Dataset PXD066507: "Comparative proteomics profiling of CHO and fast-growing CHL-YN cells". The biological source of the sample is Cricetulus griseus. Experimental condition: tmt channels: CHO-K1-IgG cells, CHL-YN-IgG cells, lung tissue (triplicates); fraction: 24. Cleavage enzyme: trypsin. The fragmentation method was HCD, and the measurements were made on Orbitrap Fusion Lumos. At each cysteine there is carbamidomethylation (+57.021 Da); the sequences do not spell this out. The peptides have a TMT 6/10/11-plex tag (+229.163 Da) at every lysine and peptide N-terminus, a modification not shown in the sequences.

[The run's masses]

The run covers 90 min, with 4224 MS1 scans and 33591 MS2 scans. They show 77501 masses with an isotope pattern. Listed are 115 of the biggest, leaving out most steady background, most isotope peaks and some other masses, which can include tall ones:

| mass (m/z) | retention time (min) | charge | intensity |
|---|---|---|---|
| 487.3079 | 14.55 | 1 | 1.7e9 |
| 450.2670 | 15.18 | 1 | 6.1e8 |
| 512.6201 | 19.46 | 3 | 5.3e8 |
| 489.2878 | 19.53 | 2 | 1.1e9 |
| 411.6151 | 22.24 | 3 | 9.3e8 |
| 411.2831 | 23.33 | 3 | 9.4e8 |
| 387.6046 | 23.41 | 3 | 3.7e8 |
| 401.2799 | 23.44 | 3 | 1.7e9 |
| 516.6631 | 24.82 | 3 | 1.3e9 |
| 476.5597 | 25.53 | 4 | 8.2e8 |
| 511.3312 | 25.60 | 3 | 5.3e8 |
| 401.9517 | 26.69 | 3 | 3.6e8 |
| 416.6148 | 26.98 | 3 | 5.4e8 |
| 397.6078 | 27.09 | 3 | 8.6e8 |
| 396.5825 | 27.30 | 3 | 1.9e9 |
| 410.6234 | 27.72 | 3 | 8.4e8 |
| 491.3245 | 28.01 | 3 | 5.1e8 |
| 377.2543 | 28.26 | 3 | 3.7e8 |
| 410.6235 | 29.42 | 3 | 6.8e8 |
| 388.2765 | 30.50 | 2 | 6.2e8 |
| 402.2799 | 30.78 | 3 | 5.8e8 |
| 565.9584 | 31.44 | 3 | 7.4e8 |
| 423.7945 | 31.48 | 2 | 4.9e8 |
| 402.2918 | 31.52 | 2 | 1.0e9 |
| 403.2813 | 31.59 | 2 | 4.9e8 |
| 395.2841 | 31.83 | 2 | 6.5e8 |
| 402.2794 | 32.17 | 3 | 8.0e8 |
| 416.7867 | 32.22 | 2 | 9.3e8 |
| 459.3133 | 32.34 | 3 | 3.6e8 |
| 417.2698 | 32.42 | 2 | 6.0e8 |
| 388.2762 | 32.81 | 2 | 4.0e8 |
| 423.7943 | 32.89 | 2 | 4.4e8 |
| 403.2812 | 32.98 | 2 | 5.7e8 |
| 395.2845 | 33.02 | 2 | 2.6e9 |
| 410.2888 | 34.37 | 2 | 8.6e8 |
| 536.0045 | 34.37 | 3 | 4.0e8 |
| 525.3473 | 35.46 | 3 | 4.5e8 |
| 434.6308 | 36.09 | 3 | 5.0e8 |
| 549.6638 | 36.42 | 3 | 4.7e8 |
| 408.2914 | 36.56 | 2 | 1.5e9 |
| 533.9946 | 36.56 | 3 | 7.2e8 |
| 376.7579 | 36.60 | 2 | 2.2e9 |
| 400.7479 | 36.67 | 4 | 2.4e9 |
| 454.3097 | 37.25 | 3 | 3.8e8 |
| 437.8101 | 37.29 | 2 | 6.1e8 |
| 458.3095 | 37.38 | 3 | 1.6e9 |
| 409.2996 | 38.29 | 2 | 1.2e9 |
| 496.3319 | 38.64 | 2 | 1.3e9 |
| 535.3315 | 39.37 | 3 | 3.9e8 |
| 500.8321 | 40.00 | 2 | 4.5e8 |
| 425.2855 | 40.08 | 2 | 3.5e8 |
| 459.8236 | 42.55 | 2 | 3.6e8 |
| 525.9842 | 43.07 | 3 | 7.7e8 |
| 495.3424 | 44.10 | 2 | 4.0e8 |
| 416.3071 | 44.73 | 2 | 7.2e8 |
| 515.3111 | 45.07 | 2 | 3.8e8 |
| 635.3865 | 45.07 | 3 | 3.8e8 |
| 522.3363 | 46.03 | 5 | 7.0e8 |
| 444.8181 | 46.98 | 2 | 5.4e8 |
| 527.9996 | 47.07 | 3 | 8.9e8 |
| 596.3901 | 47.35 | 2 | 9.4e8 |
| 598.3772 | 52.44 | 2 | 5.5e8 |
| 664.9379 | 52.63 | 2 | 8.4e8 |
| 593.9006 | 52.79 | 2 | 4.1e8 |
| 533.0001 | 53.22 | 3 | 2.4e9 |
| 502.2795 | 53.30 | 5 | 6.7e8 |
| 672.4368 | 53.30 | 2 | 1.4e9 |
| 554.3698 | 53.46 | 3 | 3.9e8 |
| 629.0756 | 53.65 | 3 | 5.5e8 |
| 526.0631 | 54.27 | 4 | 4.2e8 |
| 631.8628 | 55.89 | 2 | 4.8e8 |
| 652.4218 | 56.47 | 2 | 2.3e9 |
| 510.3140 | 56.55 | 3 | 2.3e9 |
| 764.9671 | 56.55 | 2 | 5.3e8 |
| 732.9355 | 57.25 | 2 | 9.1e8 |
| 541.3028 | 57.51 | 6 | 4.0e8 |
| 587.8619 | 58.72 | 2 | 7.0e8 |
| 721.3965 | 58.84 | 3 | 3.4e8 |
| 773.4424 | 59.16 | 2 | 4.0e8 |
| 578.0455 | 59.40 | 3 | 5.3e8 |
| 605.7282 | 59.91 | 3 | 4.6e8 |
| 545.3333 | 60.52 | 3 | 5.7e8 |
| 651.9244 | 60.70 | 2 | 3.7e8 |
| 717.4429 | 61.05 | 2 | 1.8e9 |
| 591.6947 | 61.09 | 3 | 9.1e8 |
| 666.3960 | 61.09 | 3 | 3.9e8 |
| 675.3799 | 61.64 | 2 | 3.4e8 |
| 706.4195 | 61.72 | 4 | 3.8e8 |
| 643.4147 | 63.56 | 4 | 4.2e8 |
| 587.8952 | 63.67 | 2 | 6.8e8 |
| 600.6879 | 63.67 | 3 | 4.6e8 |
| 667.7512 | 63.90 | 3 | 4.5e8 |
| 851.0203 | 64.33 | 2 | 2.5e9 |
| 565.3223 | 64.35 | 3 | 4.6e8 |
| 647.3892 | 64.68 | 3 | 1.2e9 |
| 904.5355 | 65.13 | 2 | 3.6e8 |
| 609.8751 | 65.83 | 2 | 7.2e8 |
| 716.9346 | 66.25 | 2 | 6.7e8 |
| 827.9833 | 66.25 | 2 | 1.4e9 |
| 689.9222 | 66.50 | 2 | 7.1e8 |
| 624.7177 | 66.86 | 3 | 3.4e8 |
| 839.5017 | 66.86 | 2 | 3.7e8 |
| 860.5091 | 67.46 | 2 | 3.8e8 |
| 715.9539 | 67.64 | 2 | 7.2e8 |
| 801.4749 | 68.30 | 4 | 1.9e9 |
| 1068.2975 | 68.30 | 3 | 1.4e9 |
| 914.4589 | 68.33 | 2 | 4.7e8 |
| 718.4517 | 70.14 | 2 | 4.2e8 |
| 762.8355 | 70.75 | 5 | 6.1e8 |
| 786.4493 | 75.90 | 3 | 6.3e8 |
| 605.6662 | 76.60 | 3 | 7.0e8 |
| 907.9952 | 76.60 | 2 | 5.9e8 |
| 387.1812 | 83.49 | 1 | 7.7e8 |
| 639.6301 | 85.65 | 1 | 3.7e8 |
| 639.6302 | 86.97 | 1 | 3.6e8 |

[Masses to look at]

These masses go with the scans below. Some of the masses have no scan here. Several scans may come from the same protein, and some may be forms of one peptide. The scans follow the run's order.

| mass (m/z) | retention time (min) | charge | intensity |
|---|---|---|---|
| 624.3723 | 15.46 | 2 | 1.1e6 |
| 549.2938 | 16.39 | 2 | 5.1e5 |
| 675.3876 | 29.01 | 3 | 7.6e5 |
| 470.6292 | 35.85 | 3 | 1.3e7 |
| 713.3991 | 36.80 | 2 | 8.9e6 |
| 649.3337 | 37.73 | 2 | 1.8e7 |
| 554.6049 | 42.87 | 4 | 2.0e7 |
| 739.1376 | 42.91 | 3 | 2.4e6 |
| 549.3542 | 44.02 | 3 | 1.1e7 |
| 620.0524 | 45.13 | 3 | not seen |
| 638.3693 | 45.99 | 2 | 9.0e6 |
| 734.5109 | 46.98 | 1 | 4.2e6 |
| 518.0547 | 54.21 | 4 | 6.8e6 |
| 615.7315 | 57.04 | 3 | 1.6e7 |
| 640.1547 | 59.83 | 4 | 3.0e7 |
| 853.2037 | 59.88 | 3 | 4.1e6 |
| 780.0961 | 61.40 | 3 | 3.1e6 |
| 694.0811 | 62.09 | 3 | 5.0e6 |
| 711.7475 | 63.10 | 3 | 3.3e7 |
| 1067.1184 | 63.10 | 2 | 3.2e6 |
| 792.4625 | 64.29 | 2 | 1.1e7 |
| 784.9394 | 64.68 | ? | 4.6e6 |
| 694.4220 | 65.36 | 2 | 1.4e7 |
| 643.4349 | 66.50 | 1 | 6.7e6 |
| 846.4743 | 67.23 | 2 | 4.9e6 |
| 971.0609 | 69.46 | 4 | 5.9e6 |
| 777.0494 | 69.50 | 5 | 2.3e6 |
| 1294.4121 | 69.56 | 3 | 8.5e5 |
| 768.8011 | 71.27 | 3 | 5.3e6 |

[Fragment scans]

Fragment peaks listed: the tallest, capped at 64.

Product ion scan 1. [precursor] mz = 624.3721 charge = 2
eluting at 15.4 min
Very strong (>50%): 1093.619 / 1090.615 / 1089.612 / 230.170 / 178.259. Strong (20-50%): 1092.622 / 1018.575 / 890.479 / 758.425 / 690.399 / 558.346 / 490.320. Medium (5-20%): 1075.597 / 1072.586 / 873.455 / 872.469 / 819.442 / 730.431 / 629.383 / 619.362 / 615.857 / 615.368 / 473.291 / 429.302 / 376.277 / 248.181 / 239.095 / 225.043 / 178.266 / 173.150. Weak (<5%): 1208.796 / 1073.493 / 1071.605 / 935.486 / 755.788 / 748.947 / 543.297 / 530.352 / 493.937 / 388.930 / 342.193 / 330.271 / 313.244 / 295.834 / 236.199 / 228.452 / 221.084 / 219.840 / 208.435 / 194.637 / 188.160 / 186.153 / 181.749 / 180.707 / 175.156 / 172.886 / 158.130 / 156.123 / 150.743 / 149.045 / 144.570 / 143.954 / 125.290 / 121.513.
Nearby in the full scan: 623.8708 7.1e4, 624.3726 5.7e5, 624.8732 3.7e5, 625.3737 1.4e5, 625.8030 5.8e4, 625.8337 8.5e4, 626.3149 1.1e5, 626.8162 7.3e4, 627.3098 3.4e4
Peaks accounted for: no assignments
Best hit: unidentified

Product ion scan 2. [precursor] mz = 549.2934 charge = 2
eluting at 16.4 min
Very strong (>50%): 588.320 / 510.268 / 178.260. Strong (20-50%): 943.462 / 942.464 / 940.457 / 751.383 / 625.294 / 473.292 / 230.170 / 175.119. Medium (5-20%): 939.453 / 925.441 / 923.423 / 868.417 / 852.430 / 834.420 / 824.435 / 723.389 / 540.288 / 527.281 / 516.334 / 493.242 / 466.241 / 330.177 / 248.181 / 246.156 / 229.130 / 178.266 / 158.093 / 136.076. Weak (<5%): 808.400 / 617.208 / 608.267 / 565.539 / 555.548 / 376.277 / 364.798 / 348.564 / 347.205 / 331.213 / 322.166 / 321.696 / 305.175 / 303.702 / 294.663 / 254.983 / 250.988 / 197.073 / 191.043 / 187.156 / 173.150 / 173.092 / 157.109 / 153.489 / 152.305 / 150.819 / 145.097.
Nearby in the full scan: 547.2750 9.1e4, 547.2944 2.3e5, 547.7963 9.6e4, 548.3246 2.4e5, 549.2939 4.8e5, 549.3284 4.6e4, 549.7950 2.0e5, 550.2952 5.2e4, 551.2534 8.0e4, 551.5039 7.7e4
Peaks accounted for: no assignments
Best hit: none found

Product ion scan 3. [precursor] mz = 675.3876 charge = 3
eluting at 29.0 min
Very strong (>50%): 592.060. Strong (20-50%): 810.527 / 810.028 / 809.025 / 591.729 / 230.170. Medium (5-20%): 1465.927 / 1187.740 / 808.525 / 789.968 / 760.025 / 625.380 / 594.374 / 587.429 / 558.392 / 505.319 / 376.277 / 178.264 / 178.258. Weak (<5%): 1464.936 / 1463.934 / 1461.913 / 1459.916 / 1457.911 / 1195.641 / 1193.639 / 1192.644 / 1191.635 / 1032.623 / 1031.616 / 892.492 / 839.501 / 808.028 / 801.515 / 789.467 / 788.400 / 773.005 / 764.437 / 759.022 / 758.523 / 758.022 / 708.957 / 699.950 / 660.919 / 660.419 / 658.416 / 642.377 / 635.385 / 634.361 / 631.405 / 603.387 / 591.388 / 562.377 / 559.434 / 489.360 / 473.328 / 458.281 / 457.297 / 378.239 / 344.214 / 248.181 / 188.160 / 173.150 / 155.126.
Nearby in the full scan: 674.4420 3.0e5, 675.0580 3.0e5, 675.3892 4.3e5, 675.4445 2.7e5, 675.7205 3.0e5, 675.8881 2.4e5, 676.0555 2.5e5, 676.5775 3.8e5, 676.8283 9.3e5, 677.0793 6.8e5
Peaks accounted for: no assignments
Best hit: none found

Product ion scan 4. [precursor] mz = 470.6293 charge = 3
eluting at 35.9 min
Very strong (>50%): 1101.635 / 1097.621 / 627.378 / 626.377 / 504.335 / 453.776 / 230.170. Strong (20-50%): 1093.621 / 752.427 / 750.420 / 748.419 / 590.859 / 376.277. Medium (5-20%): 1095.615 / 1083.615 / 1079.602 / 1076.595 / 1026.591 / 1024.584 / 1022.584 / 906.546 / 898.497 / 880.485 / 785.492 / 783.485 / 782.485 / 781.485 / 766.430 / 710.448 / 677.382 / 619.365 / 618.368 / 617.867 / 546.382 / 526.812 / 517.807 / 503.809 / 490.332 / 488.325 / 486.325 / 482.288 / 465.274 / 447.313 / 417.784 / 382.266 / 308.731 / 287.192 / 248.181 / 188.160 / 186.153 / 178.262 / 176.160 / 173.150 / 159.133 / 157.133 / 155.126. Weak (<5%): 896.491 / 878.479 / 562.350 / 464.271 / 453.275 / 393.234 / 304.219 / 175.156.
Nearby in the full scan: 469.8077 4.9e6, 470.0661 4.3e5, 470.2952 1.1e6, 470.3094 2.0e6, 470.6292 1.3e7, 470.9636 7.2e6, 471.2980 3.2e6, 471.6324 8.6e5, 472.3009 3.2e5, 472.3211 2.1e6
Peaks accounted for: y1 +K 376.277; y2 +A 447.313; y3 +G 504.335; y4 +D 619.365; y5 +F 766.430; y6(2+) +K 562.350; b1 +G 287.192; b4 +KFD 906.546; b4(2+) 453.776; b5(2+) +G 482.288; b6(2+) +A 517.807; y3-H2O 486.325; y5-H2O 748.419; int(KFDG) 677.382; cleaved tag 230.170
Best hit: GKFDGAK
Probability correct: 99%
Next best: -
From: High mobility group protein B3 (Hmgb3, G3I4B3)

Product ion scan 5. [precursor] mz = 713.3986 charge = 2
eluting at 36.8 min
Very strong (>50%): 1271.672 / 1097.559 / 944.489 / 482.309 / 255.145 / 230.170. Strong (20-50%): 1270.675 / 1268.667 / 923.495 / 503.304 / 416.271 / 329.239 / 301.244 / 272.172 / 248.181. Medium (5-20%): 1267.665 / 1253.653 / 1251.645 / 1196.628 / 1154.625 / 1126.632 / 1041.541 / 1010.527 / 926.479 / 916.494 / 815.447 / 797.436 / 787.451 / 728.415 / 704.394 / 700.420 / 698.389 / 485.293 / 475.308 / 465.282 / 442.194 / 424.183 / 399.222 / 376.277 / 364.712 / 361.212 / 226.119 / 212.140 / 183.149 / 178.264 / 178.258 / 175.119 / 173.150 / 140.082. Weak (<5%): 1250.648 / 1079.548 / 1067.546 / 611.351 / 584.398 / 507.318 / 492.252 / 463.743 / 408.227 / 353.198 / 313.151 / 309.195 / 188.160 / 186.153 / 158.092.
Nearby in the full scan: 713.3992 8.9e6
Peaks accounted for: y1 +R 175.119; y2 +P 272.172; y4 +PL 482.309; y5 +E 611.351; y6 +S 698.389; y8 +PQ 923.495; y9 +S 1010.527; y10 +S 1097.559; b1 +V 329.239; b2 +S 416.271; b3 +S 503.304; b5 +PQ 728.415; b6 +S 815.447; b7 +E 944.489; b8 +P 1041.541; b9 +L 1154.625; y1-NH3 158.092; y2-NH3 255.145; y4-NH3 465.282; y10-H2O 1079.548; b3-H2O 485.293; b6-H2O 797.436; b7-H2O 926.479; a1 301.244; a3 475.308; a5 700.420; a6 787.451; a7 916.494; a9 1126.632; p-H2O(2+) 704.394; int(PQ) 226.119; int(SPQ) 313.151; int(PQSE) 442.194; cleaved tag 230.170
Best hit: VSSPQSEPLPR
Probability correct: 99%
Next best: -
From: RAB3 GTPase activating protein subunit 2 (Rab3gap2, A0A8C2LGW3)

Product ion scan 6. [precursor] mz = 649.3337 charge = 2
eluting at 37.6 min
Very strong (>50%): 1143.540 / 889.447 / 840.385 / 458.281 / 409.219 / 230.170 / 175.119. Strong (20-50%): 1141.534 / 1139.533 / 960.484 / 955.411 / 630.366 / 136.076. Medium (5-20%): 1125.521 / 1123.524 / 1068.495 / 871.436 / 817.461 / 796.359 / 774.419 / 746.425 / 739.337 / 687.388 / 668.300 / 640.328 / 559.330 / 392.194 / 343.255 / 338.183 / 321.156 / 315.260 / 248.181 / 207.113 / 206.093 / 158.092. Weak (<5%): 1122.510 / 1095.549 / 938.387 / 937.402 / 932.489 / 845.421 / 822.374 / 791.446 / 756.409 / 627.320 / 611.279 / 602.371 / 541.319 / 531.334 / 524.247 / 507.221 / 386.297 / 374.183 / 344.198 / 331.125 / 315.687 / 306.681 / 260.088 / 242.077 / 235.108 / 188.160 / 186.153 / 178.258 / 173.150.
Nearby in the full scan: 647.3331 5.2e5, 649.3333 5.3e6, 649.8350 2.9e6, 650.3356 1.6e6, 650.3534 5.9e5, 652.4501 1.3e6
Peaks accounted for: y1 +R 175.119; y2 +Y 338.183; y3 +A 409.219; y4 +D 524.247; y5 +S 611.279; y6 +G 668.300; y7 +A 739.337; y8 +T 840.385; y9 +D 955.411; b1 +L 343.255; b2 +D 458.281; b3 +T 559.330; b4 +A 630.366; b5 +G 687.388; b6 +S 774.419; b7 +D 889.447; b8 +A 960.484; y1-NH3 158.092; y2-NH3 321.156; y3-NH3 392.194; y4-NH3 507.221; y8-H2O 822.374; y9-H2O 937.402; y9-NH3 938.387; b3-H2O 541.319; b6-H2O 756.409; b7-H2O 871.436; a1 315.260; a3 531.334; a4 602.371; a6 746.425; a8 932.489; p-H2O(2+) 640.328; int(AY-CO) 207.113; int(AY) 235.108; int(GSD-H2O) 242.077; int(GSD) 260.088; int(AGSD) 331.125; Y immonium 136.076; cleaved tag 230.170
Best hit: LDTAGSDAYR
Probability correct: 99%
Next best: -
From: Prostaglandin F2 receptor negative regulator (Ptgfrn, A0A9J7J584)

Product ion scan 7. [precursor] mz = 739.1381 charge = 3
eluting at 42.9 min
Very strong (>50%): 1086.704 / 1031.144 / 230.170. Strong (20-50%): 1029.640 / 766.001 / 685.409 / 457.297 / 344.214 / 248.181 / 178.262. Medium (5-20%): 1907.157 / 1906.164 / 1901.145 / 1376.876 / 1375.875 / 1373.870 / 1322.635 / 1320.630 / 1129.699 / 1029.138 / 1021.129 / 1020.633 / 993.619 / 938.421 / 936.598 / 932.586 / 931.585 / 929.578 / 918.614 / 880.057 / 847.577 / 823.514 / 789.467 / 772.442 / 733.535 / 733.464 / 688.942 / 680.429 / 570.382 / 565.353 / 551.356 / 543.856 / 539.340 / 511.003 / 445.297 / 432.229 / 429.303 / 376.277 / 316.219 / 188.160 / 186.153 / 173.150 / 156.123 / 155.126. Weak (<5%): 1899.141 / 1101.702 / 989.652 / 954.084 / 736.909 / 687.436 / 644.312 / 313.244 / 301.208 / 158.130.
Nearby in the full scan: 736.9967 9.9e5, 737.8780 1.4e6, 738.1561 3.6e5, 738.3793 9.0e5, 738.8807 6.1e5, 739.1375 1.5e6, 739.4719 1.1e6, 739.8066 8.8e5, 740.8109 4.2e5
Peaks accounted for: y1 +K 376.277; y2 +K 733.535; y3 +N 847.577; y4 +A 918.614; y5 +A 989.652; y6 +P 1086.704; y6(2+) 543.856; y8(2+) +SK 766.001; y9(2+) +D 823.514; y10(2+) +L 880.057; y11(2+) +I 936.598; b1 +N 344.214; b2 +I 457.297; b3 +L 570.382; b4 +D 685.409; b5 +S 772.442; b6 +K 1129.699; b6(2+) 565.353; a1 316.219; a2 429.303; a6 1101.702; p-NH3(3+) 733.464; cleaved tag 230.170
Best hit: NILDSKPAANKK
Probability correct: 99%
Next best: -
From: Coronin (Coro1c, G3HI96)

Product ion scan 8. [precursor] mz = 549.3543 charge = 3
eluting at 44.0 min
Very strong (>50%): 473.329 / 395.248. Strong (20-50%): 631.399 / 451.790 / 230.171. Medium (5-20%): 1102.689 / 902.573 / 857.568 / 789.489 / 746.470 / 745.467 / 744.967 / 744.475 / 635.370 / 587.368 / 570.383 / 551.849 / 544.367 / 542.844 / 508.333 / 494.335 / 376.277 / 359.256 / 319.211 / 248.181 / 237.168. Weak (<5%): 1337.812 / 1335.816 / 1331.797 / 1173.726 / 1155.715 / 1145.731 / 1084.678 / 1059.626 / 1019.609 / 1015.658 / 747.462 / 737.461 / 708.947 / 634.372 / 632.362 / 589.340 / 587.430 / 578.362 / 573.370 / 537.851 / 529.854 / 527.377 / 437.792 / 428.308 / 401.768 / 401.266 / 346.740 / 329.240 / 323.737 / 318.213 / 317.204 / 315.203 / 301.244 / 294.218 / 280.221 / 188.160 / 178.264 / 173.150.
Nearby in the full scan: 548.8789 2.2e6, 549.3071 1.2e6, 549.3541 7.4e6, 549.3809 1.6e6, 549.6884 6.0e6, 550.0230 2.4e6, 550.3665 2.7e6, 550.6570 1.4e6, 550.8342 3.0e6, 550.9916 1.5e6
Peaks accounted for: y1 +K 376.277; y2 +P 473.329; y2(2+) 237.168; y3 +A 544.367; y4 +S 631.399; y6 +LI 857.568; y8 +SD 1059.626; b1 +K 587.430; b1(2+) 294.218; b3 +SD 789.489; b3(2+) 395.248; b4 +L 902.573; b4(2+) 451.790; b5 +I 1015.658; b5(2+) 508.333; b6 +S 1102.689; b6(2+) 551.849; b7 +A 1173.726; b7(2+) 587.368; b6-H2O 1084.678; b6-H2O(2+) 542.844; b7-H2O 1155.715; b7-H2O(2+) 578.362; a7 1145.731; cleaved tag 230.171
Best hit: KSDLISAPK
Probability correct: 99%
Next best: -
From: Coronin (Coro1c, G3HI96)

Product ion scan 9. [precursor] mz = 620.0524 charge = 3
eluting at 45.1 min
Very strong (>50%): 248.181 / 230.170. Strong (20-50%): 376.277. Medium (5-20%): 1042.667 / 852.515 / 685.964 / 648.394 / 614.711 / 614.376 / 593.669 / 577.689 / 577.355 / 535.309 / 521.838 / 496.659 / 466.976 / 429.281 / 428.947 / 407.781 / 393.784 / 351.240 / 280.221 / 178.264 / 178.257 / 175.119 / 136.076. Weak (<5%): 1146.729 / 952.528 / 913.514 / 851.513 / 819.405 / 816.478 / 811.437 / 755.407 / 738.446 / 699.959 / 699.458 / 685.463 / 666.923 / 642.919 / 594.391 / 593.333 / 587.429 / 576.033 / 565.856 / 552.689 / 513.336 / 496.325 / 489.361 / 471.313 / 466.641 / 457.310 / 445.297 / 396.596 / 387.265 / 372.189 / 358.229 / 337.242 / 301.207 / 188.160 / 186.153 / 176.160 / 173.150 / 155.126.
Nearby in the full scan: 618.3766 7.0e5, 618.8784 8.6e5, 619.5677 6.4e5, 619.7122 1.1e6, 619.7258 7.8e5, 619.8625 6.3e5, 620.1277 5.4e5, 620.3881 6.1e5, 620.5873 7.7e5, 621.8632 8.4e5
Peaks accounted for: y4 372.189; y6 +SK 816.478; b1 +K 587.429; b2(2+) +N 351.240; b3(2+) +I 407.781; b5 +LD 1042.667; b5(2+) 521.838; p-NH3(3+) 614.376; cleaved tag 230.170; p-NH3(3+)+i 614.711
Best hit: KNILDSKPAAN
Probability correct: 45%
Next best: -
From: Coronin (Coro1c, G3HI96), if the peptide is right

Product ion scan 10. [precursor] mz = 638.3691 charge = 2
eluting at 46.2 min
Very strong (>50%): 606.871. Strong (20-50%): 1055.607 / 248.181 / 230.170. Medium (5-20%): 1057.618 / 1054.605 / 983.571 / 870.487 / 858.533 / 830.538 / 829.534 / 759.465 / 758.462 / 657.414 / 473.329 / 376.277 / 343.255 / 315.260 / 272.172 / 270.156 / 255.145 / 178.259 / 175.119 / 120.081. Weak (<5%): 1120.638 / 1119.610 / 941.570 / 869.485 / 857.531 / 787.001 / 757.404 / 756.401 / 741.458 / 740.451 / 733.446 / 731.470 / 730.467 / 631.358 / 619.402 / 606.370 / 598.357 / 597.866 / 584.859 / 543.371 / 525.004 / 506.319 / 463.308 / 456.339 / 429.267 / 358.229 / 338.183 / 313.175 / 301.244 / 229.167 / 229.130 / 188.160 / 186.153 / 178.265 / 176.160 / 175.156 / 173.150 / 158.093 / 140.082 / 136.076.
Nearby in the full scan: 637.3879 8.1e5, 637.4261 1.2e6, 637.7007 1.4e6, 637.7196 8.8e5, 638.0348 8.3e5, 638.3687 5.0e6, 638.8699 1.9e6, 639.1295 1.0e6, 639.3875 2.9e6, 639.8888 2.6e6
Peaks accounted for: y1 +R 175.119; y2 +P 272.172; b1 +L 343.255; b2 +L 456.339; b3 +S 543.371; b4 +N 657.414; b5 +T 758.462; b6 +V 857.531; y1-NH3 158.093; y2-NH3 255.145; y7-CH4SO 756.401; y8-CH4SO 869.485; b5-H2O 740.451; a1 315.260; a5 730.467; a6 829.534; p-CH4SO(2+) 606.370; cleaved tag 230.170
Best hit: LLSNTVM(+15.99)PR
Probability correct: 99%
Next best: -
From: Catenin alpha-1 (Ctnna1, G3HEY9)

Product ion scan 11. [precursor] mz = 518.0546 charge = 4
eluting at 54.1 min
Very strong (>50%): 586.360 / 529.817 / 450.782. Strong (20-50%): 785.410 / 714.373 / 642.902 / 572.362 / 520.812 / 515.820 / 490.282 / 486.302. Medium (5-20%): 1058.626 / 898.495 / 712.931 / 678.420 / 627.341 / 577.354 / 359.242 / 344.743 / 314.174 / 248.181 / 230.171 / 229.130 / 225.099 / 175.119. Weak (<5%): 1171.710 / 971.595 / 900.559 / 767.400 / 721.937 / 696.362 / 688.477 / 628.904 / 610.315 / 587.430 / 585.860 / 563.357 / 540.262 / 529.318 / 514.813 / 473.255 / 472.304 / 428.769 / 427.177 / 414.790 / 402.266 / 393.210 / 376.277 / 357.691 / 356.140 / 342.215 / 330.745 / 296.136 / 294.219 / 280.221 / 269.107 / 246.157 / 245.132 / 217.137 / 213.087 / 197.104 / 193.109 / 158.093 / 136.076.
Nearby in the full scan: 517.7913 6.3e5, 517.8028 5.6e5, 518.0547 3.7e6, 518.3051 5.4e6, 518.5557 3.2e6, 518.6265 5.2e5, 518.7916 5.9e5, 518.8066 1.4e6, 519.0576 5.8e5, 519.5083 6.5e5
Peaks accounted for: y1 +R 175.119; y2 +A 246.157; y3 +L 359.242; y4 +M 490.282; y5 +H 627.341; y5(2+) 314.174; y6 +S 714.373; y6(2+) 357.691; y7 +A 785.410; y7(2+) 393.210; y8 +L 898.495; b1 +K 587.430; b1(2+) 294.219; b2 +T 688.477; b2(2+) 344.743; b4 +PD 900.559; b4(2+) 450.782; b5 +A 971.595; b5(2+) 486.302; b6 +S 1058.626; b6(2+) 529.817; b7 +L 1171.710; b7(2+) 586.360; b8(2+) +L 642.902; b9(2+) +A 678.420; b10(2+) +S 721.937; y1-NH3 158.093; y2-NH3 229.130; y3-NH3 342.215; y4-NH3 473.255; y5-NH3 610.315; y6-H2O 696.362; y7-H2O 767.400; b6-H2O(2+) 520.812; b7-H2O(2+) 577.354; b10-H2O(2+) 712.931; int(SH-CO) 197.104; int(PD) 213.087; int(ML-CO) 217.137; int(SH) 225.099; int(ML) 245.132; int(HM) 269.107; int(ASH) 296.136; int(SHM) 356.140; int(ASHM) 427.177; cleaved tag 230.171
Best hit: KTPDASLLASHMLAR
Probability correct: 99%
Next best: -
From: Prostaglandin F2 receptor negative regulator (Ptgfrn, A0A9J7J584)

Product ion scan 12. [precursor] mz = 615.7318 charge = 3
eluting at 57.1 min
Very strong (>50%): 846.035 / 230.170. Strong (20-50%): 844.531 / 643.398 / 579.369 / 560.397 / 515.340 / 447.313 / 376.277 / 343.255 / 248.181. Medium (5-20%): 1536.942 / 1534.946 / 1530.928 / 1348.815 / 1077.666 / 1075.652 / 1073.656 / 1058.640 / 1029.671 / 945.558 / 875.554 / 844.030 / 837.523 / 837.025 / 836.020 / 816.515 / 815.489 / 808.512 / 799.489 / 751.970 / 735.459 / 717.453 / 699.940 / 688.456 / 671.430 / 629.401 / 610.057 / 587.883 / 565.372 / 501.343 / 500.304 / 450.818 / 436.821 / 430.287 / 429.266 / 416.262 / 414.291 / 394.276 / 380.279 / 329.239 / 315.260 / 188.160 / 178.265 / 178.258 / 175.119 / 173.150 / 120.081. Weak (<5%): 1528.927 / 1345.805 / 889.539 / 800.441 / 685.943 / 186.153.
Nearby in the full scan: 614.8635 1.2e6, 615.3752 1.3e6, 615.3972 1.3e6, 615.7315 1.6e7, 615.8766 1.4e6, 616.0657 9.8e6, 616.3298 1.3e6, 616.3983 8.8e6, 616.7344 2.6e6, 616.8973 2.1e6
Peaks accounted for: y1 +K 376.277; y2 +A 447.313; y3 +L 560.397; y4 +Q 688.456; y5 +Q 816.515; y6 +E 945.558; y7 +L 1058.640; y9(2+) +SK 751.970; b1 +I 343.255; b2 +S 430.287; b3(2+) +K 394.276; b4(2+) +L 450.818; b5 +E 1029.671; b5(2+) 515.340; b6(2+) +Q 579.369; b7(2+) +Q 643.398; b8(2+) +L 699.940; b9(2+) +A 735.459; y4-NH3 671.430; y5-NH3 799.489; a1 315.260; p-NH3(3+) 610.057; cleaved tag 230.170
Best hit: ISKLEQQLAK
Probability correct: 99%
Next best: -
From: Coronin (Coro1c, G3HI96)

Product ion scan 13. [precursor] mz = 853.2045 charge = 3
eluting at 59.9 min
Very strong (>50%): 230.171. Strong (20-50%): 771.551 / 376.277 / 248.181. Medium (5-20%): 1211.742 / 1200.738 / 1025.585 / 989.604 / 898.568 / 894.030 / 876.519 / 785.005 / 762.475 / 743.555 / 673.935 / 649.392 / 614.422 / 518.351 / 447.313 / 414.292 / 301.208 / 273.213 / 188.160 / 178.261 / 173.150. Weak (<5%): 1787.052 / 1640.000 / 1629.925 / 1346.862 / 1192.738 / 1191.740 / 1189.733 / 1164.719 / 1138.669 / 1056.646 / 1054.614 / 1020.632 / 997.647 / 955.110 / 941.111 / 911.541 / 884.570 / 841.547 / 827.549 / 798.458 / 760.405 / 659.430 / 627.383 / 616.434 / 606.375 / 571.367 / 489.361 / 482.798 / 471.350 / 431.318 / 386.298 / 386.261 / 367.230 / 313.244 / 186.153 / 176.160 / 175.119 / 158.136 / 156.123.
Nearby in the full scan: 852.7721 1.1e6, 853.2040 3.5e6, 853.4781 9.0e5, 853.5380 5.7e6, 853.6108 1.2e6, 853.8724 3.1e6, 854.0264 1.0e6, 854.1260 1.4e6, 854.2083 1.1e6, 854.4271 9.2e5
Peaks accounted for: y1 +K 376.277; y2 +A 447.313; y3 +A 518.351; y4 +M 649.392; y5 +I 762.475; y6 +N 876.519; y7 +L 989.604; y8 +K 1346.862; y8(2+) 673.935; y12 1787.052; y12(2+) 894.030; b1 +A 301.208; b2 +L 414.292; b3 +K 771.551; b5 +PE 997.647; b7 +VD 1211.742; b7(2+) 606.375; b8(2+) +K 785.005; b9(2+) +L 841.547; b10(2+) +N 898.568; b11(2+) +I 955.110; b12(2+) +M 1020.632; a1 273.213; a2 386.298; a3 743.555; int(LK) 471.350; int(PEVDK) 798.458; int(PEVDKL) 911.541; cleaved tag 230.171
Best hit: ALKPEVDKLNIMAAK
Probability correct: 99%
Next best: -
From: Catenin alpha-1 (Ctnna1, G3HEY9)

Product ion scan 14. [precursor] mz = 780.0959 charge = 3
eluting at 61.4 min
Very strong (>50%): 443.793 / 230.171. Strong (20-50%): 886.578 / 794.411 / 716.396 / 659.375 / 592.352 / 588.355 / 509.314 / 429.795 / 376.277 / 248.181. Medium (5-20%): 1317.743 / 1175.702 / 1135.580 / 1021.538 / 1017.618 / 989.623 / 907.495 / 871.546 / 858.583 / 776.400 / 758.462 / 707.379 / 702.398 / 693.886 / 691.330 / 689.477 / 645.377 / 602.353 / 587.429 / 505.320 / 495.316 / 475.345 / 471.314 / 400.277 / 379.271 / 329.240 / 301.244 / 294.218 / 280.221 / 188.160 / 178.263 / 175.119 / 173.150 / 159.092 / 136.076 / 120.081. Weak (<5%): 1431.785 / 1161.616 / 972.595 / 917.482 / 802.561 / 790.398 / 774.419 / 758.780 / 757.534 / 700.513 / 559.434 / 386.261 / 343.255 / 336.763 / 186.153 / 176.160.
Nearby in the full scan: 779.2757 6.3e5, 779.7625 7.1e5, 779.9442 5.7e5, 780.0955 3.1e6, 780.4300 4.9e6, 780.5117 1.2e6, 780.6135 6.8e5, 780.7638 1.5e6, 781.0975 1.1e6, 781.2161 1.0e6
Peaks accounted for: y1 +K 376.277; y2 +E 505.320; y3 +S 592.352; y4 +D 707.379; y5 +S 794.411; y6 +L 907.495; y7 +N 1021.538; y8 +N 1135.580; b1 +K 587.429; b1(2+) 294.218; b2 +L 700.513; b3 +G 757.534; b3(2+) 379.271; b4 +E 886.578; b4(2+) 443.793; b5 +M 1017.618; b5(2+) 509.314; b6(2+) +W 602.353; b7 +N 1317.743; b7(2+) 659.375; b8 +N 1431.785; b8(2+) 716.396; b12(2+) 917.482; y5-H2O 776.400; a1 559.434; a4 858.583; a5 989.623; p-NH3(3+) 774.419; W immonium 159.092; cleaved tag 230.171
Best hit: KLGEMWNNLSDSEK
Probability correct: 99%
Next best: -
From: High mobility group protein B3 (Hmgb3, G3I4B3)

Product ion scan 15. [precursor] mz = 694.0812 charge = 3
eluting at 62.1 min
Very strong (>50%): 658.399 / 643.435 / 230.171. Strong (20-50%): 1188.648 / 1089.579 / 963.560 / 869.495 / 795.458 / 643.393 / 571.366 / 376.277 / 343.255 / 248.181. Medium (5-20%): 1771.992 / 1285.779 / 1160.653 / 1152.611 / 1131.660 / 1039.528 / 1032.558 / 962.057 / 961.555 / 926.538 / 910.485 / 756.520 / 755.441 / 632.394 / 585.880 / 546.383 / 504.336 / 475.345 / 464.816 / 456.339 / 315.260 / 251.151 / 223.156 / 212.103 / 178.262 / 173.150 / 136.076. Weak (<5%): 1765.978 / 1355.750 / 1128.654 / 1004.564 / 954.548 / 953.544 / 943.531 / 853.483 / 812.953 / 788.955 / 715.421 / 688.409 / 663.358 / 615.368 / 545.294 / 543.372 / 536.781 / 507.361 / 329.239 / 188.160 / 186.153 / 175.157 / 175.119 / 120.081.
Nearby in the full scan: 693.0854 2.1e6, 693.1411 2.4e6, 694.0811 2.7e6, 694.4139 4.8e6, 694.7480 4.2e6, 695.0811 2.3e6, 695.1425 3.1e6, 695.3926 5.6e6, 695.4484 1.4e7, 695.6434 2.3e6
Peaks accounted for: y1 +K 376.277; y2 +Q 504.336; y3 +Q 632.394; y4 +Y 795.458; y5 +D 910.485; y6 +E 1039.528; y7 +L 1152.611; y8(2+) +K 755.441; y9(2+) +D 812.953; y10(2+) +L 869.495; b1 +I 343.255; b2 +L 456.339; b3 +D 571.366; b4(2+) +K 464.816; b6(2+) +LE 585.880; b7 +D 1285.779; b7(2+) 643.393; b9(2+) +YQ 788.955; y3-NH3 615.368; a1 315.260; a3 543.372; p-NH3(3+) 688.409; int(DKLE) 715.421; Y immonium 136.076; cleaved tag 230.171
Best hit: ILDKLEDYQQK
Probability correct: 99%
Next best: -
From: Nuclear pore complex protein Nup160 (Nup160, A0A8C2MZK6)

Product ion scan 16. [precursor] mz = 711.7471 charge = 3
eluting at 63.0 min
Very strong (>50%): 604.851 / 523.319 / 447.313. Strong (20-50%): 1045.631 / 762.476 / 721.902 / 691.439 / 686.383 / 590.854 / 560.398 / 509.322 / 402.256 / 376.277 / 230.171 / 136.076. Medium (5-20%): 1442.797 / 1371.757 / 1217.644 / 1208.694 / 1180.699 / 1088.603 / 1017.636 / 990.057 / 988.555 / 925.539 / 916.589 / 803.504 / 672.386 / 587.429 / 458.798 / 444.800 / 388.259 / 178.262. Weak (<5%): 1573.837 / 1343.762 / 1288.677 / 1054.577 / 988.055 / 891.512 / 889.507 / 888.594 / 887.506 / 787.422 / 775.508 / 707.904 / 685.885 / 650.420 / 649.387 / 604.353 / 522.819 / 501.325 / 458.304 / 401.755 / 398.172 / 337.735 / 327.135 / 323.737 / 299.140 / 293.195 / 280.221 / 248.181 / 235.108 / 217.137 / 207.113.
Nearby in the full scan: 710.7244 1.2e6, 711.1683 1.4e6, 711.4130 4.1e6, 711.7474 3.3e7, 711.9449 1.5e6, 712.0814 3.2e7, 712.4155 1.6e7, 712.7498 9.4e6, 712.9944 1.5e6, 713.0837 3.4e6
Peaks accounted for: y1 +K 376.277; y2 +A 447.313; y3 +L 560.398; y4 +M 691.439; y5 +A 762.476; y6 +Y 925.539; y7 +Y 1088.603; y8 +E 1217.644; b1 +K 587.429; b2(2+) +S 337.735; b3 +E 803.504; b3(2+) 402.256; b4 +I 916.589; b4(2+) 458.798; b5 +E 1045.631; b5(2+) 523.319; b6 +Y 1208.694; b6(2+) 604.851; b7 +Y 1371.757; b7(2+) 686.383; b8 +A 1442.797; b8(2+) 721.902; b9 +M 1573.837; b9(2+) 787.422; a3 775.508; a4 888.594; a5 1017.636; a6 1180.699; a7 1343.762; int(YA-CO) 207.113; int(YA) 235.108; int(YY-CO) 299.140; int(YY) 327.135; int(YYA) 398.172; Y immonium 136.076; cleaved tag 230.171
Best hit: KSEIEYYAMLAK
Probability correct: 99%
Next best: -
From: Large ribosomal subunit protein eL30 (Rpl30, A0A8C2MLW9)

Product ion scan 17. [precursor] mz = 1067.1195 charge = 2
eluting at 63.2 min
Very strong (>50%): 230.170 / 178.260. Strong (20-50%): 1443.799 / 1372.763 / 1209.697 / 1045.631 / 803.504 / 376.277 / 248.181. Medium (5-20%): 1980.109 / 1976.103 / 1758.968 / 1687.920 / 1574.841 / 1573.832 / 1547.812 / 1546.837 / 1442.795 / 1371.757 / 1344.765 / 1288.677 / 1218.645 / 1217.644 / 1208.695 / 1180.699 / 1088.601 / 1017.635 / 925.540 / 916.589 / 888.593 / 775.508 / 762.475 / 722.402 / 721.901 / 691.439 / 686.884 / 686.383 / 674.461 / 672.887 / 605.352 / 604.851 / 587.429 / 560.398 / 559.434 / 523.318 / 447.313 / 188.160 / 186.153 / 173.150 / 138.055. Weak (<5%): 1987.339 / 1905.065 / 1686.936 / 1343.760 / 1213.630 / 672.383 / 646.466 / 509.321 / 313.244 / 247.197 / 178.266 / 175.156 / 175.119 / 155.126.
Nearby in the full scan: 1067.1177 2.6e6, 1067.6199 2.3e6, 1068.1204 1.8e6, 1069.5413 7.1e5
Same neutral mass as scan 16, in a different charge state and at about the same time. Recurring here: scan 16's y1, y2, y3, y4, y5, y6, y7 and y8.
Peaks accounted for: y1 +K 376.277; y2 +A 447.313; y3 +L 560.398; y4 +M 691.439; y5 +A 762.475; y6 +Y 925.540; y7 +Y 1088.601; y8 +E 1217.644; b1 +K 587.429; b2 +S 674.461; b3 +E 803.504; b4 +I 916.589; b5 +E 1045.631; b6 +Y 1208.695; b6(2+) 604.851; b7 +Y 1371.757; b7(2+) 686.383; b8 +A 1442.795; b8(2+) 721.901; b9 +M 1573.832; a1 559.434; a2 646.466; a3 775.508; a4 888.593; a5 1017.635; a6 1180.699; a7 1343.760; cleaved tag 230.170; b6(2+)+i 605.352; b8(2+)+i 722.402; y8+i 1218.645; a7+i 1344.765
Best hit: KSEIEYYAMLAK
Probability correct: 99%
Next best: -
From: Large ribosomal subunit protein eL30 (Rpl30, A0A8C2MLW9)

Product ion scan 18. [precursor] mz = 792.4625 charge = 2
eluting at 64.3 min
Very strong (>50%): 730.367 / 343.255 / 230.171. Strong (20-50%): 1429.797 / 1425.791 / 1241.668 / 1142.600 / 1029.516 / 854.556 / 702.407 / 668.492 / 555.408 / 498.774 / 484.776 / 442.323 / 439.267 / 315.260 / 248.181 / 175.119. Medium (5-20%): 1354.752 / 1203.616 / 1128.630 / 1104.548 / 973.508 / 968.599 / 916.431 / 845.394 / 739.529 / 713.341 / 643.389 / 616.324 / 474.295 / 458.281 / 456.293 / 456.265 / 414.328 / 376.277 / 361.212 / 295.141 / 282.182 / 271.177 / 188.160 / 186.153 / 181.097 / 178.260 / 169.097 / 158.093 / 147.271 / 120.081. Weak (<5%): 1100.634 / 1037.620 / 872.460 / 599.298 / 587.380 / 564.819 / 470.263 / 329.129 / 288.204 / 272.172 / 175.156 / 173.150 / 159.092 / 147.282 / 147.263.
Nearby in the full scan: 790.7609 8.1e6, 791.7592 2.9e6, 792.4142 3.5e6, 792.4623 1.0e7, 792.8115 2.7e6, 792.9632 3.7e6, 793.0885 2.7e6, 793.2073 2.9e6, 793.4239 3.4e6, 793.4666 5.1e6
Peaks accounted for: y1 +R 175.119; y2 +L 288.204; y4 +PA 456.293; y5 +C 616.324; y6 +N 730.367; y7 +N(+0.98) 845.394; y8 +A 916.431; y9 +L 1029.516; y10 +I 1142.600; y11 +V 1241.668; b1 +L 343.255; b2 +V 442.323; b3 +I 555.408; b4 +L 668.492; b5 +A 739.529; b6 +N(+0.98) 854.556; b7 +N 968.599; b8 +C 1128.630; y1-NH3 158.093; y2-NH3 271.177; y4-NH3 439.267; y5-NH3 599.298; y6-NH3 713.341; a1 315.260; a2 414.328; a8 1100.634; int(PA) 169.097; int(PAL) 282.182; int(CPA) 329.129; cleaved tag 230.171
Best hit: LVILAN(+0.98)NCPALR
Probability correct: 99%
Next best: -
From: Large ribosomal subunit protein eL30 (Rpl30, A0A8C2MLW9)

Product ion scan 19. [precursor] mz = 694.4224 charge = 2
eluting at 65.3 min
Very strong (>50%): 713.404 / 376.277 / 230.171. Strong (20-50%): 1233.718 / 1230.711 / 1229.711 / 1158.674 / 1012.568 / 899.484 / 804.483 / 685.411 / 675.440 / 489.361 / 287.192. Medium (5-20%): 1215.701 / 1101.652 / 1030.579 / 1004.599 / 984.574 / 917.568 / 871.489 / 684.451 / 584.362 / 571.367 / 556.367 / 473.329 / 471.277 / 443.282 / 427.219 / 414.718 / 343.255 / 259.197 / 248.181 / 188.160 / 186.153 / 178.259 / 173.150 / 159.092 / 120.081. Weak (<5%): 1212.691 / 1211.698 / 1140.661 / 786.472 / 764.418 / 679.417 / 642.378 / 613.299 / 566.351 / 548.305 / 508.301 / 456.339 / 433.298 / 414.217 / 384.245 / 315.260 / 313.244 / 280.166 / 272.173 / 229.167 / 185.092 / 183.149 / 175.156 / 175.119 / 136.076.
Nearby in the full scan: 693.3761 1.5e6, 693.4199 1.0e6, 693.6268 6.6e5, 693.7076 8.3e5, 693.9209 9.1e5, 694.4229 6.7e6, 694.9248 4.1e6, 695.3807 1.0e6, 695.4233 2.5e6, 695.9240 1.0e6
Peaks accounted for: y1 +K 376.277; y2 +L 489.361; y3 +W 675.440; y4 +E 804.483; y5 +L 917.568; y6 +S 1004.599; y7 +P 1101.652; b1 +G 287.192; b2 +P 384.245; b3 +S 471.277; b4 +L 584.362; b5 +E 713.404; b6 +W 899.484; b7 +L 1012.568; y4-H2O 786.472; b4-H2O 566.351; a1 259.197; a3 443.282; a4 556.367; a6 871.489; a7 984.574; p-H2O(2+) 685.411; int(PS) 185.092; int(PSLE) 427.219; int(PSLEW) 613.299; W immonium 159.092; cleaved tag 230.171
Best hit: GPSLEWLK
Probability correct: 99%
Next best: -
From: NADH dehydrogenase [ubiquinone] 1 alpha subcomplex subunit 3 (Ndufa3, A0A8C2QGI1)

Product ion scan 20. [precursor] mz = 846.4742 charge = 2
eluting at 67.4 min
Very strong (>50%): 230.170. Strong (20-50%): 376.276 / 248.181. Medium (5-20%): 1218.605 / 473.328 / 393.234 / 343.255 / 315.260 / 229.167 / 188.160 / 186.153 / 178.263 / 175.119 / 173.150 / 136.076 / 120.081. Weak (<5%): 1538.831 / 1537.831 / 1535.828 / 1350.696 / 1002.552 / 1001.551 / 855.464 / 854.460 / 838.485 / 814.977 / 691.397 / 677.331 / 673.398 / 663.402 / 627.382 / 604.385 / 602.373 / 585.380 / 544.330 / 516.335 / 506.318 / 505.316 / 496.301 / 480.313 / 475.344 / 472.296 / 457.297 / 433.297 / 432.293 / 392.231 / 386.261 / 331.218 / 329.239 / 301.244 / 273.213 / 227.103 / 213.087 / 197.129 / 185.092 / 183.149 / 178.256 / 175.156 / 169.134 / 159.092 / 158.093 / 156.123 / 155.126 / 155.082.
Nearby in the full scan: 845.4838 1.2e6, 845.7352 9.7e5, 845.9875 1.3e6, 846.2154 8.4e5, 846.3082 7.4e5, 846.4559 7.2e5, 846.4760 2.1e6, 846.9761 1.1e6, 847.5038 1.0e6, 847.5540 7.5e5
Peaks accounted for: y1 +K 376.276; y2 +V 475.344; y3 +E 604.385; y5 +SF 838.485; y6 +Y 1001.551; b1 +I 343.255; b2 +N 457.297; b3 +S 544.330; b4 +F 691.397; b5 +Y 854.460; a1 315.260; a3 516.335; a4 663.402; F immonium 120.081; Y immonium 136.076; cleaved tag 230.170; b5+i 855.464; y6+i 1002.552
Best hit: INSFYSFEVK
Probability correct: 99%
Next best: -
From: Glutathione peroxidase (Gpx8, A0A9J7JGT2)

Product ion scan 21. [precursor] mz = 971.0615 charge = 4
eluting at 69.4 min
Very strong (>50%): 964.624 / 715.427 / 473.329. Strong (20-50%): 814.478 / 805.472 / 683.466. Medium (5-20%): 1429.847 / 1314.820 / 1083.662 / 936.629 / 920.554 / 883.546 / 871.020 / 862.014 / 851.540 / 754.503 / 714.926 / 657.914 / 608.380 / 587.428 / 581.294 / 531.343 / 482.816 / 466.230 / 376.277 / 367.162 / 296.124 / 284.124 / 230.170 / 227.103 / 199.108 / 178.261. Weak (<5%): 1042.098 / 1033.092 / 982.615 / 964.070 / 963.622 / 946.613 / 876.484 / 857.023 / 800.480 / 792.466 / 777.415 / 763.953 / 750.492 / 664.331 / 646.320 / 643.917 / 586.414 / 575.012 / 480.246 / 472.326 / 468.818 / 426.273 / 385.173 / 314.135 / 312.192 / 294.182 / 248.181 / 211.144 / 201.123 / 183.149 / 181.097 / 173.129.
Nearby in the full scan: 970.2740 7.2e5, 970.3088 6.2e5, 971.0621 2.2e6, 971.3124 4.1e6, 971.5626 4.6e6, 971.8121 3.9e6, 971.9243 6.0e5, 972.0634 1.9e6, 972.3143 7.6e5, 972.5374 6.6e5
Peaks accounted for: y1 +K 376.277; y2 +P 473.329; y3 +L 586.414; y4 +P 683.466; y5 +A 754.503; y6 +E 883.546; y7 +V 982.615; y8 +T 1083.662; b1 +K 587.428; b2 +Y 750.492; b3 +T 851.540; b3(2+) 426.273; b4 +L 964.624; b4(2+) 482.816; b5(2+) +P 531.343; b7(2+) +PG 608.380; b8 +V 1314.820; b8(2+) 657.914; b9 +D 1429.847; b9(2+) 715.427; b10(2+) +P 763.953; b11(2+) +T 814.478; b12(2+) +L 871.020; b13(2+) +V 920.554; b14(2+) +S 964.070; b4-H2O 946.613; b11-H2O(2+) 805.472; b12-H2O(2+) 862.014; b16-H2O(2+) 1042.098; a4 936.629; int(SL-CO) 173.129; int(PT-H2O) 181.097; int(LP-CO) 183.149; int(PT) 199.108; int(SL) 201.123; int(LP) 211.144; int(PE) 227.103; int(PEG) 284.124; int(TLP-H2O) 294.182; int(DPT-H2O) 296.124; int(TLP) 312.192; int(DPT) 314.135; int(PEGT) 385.173; int(PPGVD) 466.230; cleaved tag 230.170
Best hit: KYTLPPGVDPTLVSSSLSPEGTLTVEAPLPK
Probability correct: 99%
Next best: -
From: Heat shock protein beta-1 (Hspb1, A0A8C2QII0)

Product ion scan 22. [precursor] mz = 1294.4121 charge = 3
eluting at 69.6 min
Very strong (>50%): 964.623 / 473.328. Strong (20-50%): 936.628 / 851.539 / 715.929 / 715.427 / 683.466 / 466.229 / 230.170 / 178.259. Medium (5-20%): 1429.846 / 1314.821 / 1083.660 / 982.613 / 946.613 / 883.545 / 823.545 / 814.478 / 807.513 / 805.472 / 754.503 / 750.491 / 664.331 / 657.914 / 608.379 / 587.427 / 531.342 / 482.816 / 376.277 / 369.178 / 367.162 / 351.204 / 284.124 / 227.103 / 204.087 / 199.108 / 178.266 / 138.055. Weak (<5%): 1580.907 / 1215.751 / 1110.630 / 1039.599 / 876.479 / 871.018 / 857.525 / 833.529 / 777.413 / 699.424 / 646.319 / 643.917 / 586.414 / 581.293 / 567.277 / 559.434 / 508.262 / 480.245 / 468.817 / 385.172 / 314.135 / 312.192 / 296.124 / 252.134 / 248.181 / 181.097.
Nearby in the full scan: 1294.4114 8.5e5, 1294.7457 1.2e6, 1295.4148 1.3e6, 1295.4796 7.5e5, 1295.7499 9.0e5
The same neutral mass as scan 21, in a different charge state and at about the same time. The peaks in common include that scan's y1, y2, y3, y4, y5, y6, y7 and y8.
Peaks accounted for: y1 +K 376.277; y2 +P 473.328; y3 +L 586.414; y4 +P 683.466; y5 +A 754.503; y6 +E 883.545; y7 +V 982.613; y8 +T 1083.660; y13 1580.907; b1 +K 587.427; b2 +Y 750.491; b3 +T 851.539; b4 +L 964.623; b4(2+) 482.816; b5(2+) +P 531.342; b7 +PG 1215.751; b7(2+) 608.379; b8 +V 1314.821; b8(2+) 657.914; b9 +D 1429.846; b9(2+) 715.427; b11(2+) +PT 814.478; b12(2+) +L 871.018; b3-H2O 833.529; b4-H2O 946.613; b11-H2O(2+) 805.472; a1 559.434; a3 823.545; a4 936.628; int(PT-H2O) 181.097; int(PT) 199.108; int(PE) 227.103; int(PPG) 252.134; int(PEG) 284.124; int(DPT-H2O) 296.124; int(TLP) 312.192; int(DPT) 314.135; int(PPGV) 351.204; int(PGVD) 369.178; int(PEGT) 385.172; int(PPGVD) 466.229; int(PGVDPT) 567.277; cleaved tag 230.170; b9(2+)+i 715.929
Best hit: KYTLPPGVDPTLVSSSLSPEGTLTVEAPLPK
Probability correct: 99%
Next best: -
From: Heat shock protein beta-1 (Hspb1, A0A8C2QII0)

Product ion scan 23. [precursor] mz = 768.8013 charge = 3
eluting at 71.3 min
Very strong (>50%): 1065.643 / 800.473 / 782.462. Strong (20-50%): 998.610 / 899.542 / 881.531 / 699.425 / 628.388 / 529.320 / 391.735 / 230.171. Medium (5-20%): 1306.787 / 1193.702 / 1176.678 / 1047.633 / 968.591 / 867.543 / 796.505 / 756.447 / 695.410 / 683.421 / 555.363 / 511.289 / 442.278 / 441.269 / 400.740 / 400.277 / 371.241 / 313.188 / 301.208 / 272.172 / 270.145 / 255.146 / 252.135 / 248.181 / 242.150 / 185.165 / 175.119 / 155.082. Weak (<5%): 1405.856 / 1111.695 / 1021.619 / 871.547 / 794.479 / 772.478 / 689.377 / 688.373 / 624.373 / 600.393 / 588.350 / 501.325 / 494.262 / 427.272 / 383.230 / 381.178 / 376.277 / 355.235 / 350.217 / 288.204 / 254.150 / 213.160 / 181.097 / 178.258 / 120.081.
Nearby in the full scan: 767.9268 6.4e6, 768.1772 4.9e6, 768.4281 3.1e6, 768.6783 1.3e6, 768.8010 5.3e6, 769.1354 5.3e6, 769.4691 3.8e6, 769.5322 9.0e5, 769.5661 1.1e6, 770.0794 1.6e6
Peaks accounted for: y1 +R 175.119; y2 +P 272.172; y3 +V 371.241; y4 +A 442.278; y5 +L 555.363; y6 +Q 683.421; y7 +L 796.505; y8 +A 867.543; y9 +T 968.591; y10 +P 1065.643; y11 +Q 1193.702; y12 +I 1306.787; y13 +V 1405.856; b1 +A 301.208; b2 +V 400.277; b3 +E 529.320; b4 +V 628.388; b5 +A 699.425; b6 +T 800.473; b7 +V 899.542; b8 +V 998.610; b9 +I 1111.695; y2-NH3 255.146; y10-H2O 1047.633; y11-NH3 1176.678; y11-H2O(2+) 588.350; y15-H2O(2+) 794.479; b6-H2O 782.462; b7-H2O 881.531; a3 501.325; a4 600.393; a6 772.478; a7 871.547; int(VI-CO) 185.165; int(VI) 213.160; int(IQ) 242.150; int(PTA-H2O) 252.135; int(PTA) 270.145; int(ALQ) 313.188; int(LQL) 355.235; int(PTAL) 383.230; int(PTALQ) 511.289; int(PTALQL) 624.373; cleaved tag 230.171
Best hit: AVEVATVVIQPTALQLAVPR
Probability correct: 99%
Next best: -
From: Prostaglandin F2 receptor negative regulator (Ptgfrn, A0A9J7J584)

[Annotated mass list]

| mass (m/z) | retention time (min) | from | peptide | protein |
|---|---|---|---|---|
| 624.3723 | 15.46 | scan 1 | unlabelled | - |
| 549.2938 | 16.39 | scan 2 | unlabelled | - |
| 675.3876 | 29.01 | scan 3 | unlabelled | - |
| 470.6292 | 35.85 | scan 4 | GKFDGAK | Hmgb3 |
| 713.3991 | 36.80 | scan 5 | VSSPQSEPLPR | Rab3gap2 |
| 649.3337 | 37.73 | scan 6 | LDTAGSDAYR | Ptgfrn |
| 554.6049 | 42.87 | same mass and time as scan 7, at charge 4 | NILDSKPAANKK | Coro1c |
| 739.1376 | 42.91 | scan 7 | NILDSKPAANKK | Coro1c |
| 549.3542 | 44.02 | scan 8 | KSDLISAPK | Coro1c |
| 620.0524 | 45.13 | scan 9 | KNILDSKPAAN (only a guess) | Coro1c, if the peptide is right |
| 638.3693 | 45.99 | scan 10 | LLSNTVM(+15.99)PR | Ctnna1 |
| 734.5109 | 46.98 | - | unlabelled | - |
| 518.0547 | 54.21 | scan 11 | KTPDASLLASHMLAR | Ptgfrn |
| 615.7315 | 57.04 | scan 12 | ISKLEQQLAK | Coro1c |
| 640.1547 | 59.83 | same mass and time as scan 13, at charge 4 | ALKPEVDKLNIMAAK | Ctnna1 |
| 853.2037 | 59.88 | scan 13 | ALKPEVDKLNIMAAK | Ctnna1 |
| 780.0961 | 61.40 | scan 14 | KLGEMWNNLSDSEK | Hmgb3 |
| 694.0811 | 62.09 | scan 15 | ILDKLEDYQQK | Nup160 |
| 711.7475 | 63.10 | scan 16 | KSEIEYYAMLAK | Rpl30 |
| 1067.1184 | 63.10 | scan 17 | KSEIEYYAMLAK | Rpl30 |
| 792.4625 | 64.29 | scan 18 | LVILAN(+0.98)NCPALR | Rpl30 |
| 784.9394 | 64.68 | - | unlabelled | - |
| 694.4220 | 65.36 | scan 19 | GPSLEWLK | Ndufa3 |
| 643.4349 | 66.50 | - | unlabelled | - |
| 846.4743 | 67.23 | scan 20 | INSFYSFEVK | Gpx8 |
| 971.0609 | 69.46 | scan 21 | KYTLPPGVDPTLVSSSLSPEGTLTVEAPLPK | Hspb1 |
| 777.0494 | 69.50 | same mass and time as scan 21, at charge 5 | KYTLPPGVDPTLVSSSLSPEGTLTVEAPLPK | Hspb1 |
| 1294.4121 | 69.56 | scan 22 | KYTLPPGVDPTLVSSSLSPEGTLTVEAPLPK | Hspb1 |
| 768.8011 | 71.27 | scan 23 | AVEVATVVIQPTALQLAVPR | Ptgfrn |

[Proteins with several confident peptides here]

- Scans 4 and 14: 2 peptides of High mobility group protein B3 (Hmgb3, G3I4B3). These scans cover residues 126-139 and 164-170 of its 200 residues.
- Scans 6, 11 and 23: 3 peptides of Prostaglandin F2 receptor negative regulator (Ptgfrn, A0A9J7J584). These scans cover residues 377-386, 421-440 and 474-488 of its 1035 residues.
- Scans 7, 8 and 12: 3 peptides of Coronin (Coro1c, G3HI96). These scans cover residues 408-427 and 462-471 of its 474 residues. Scan 9 may belong here too.
- Scans 10 and 13: 2 peptides of Catenin alpha-1 (Ctnna1, G3HEY9). These scans cover residues 179-193 and 578-586 of its 906 residues.
- Scans 16, 17 and 18: 2 peptides of Large ribosomal subunit protein eL30 (Rpl30, A0A8C2MLW9). These scans cover residues 45-68 of its 115 residues.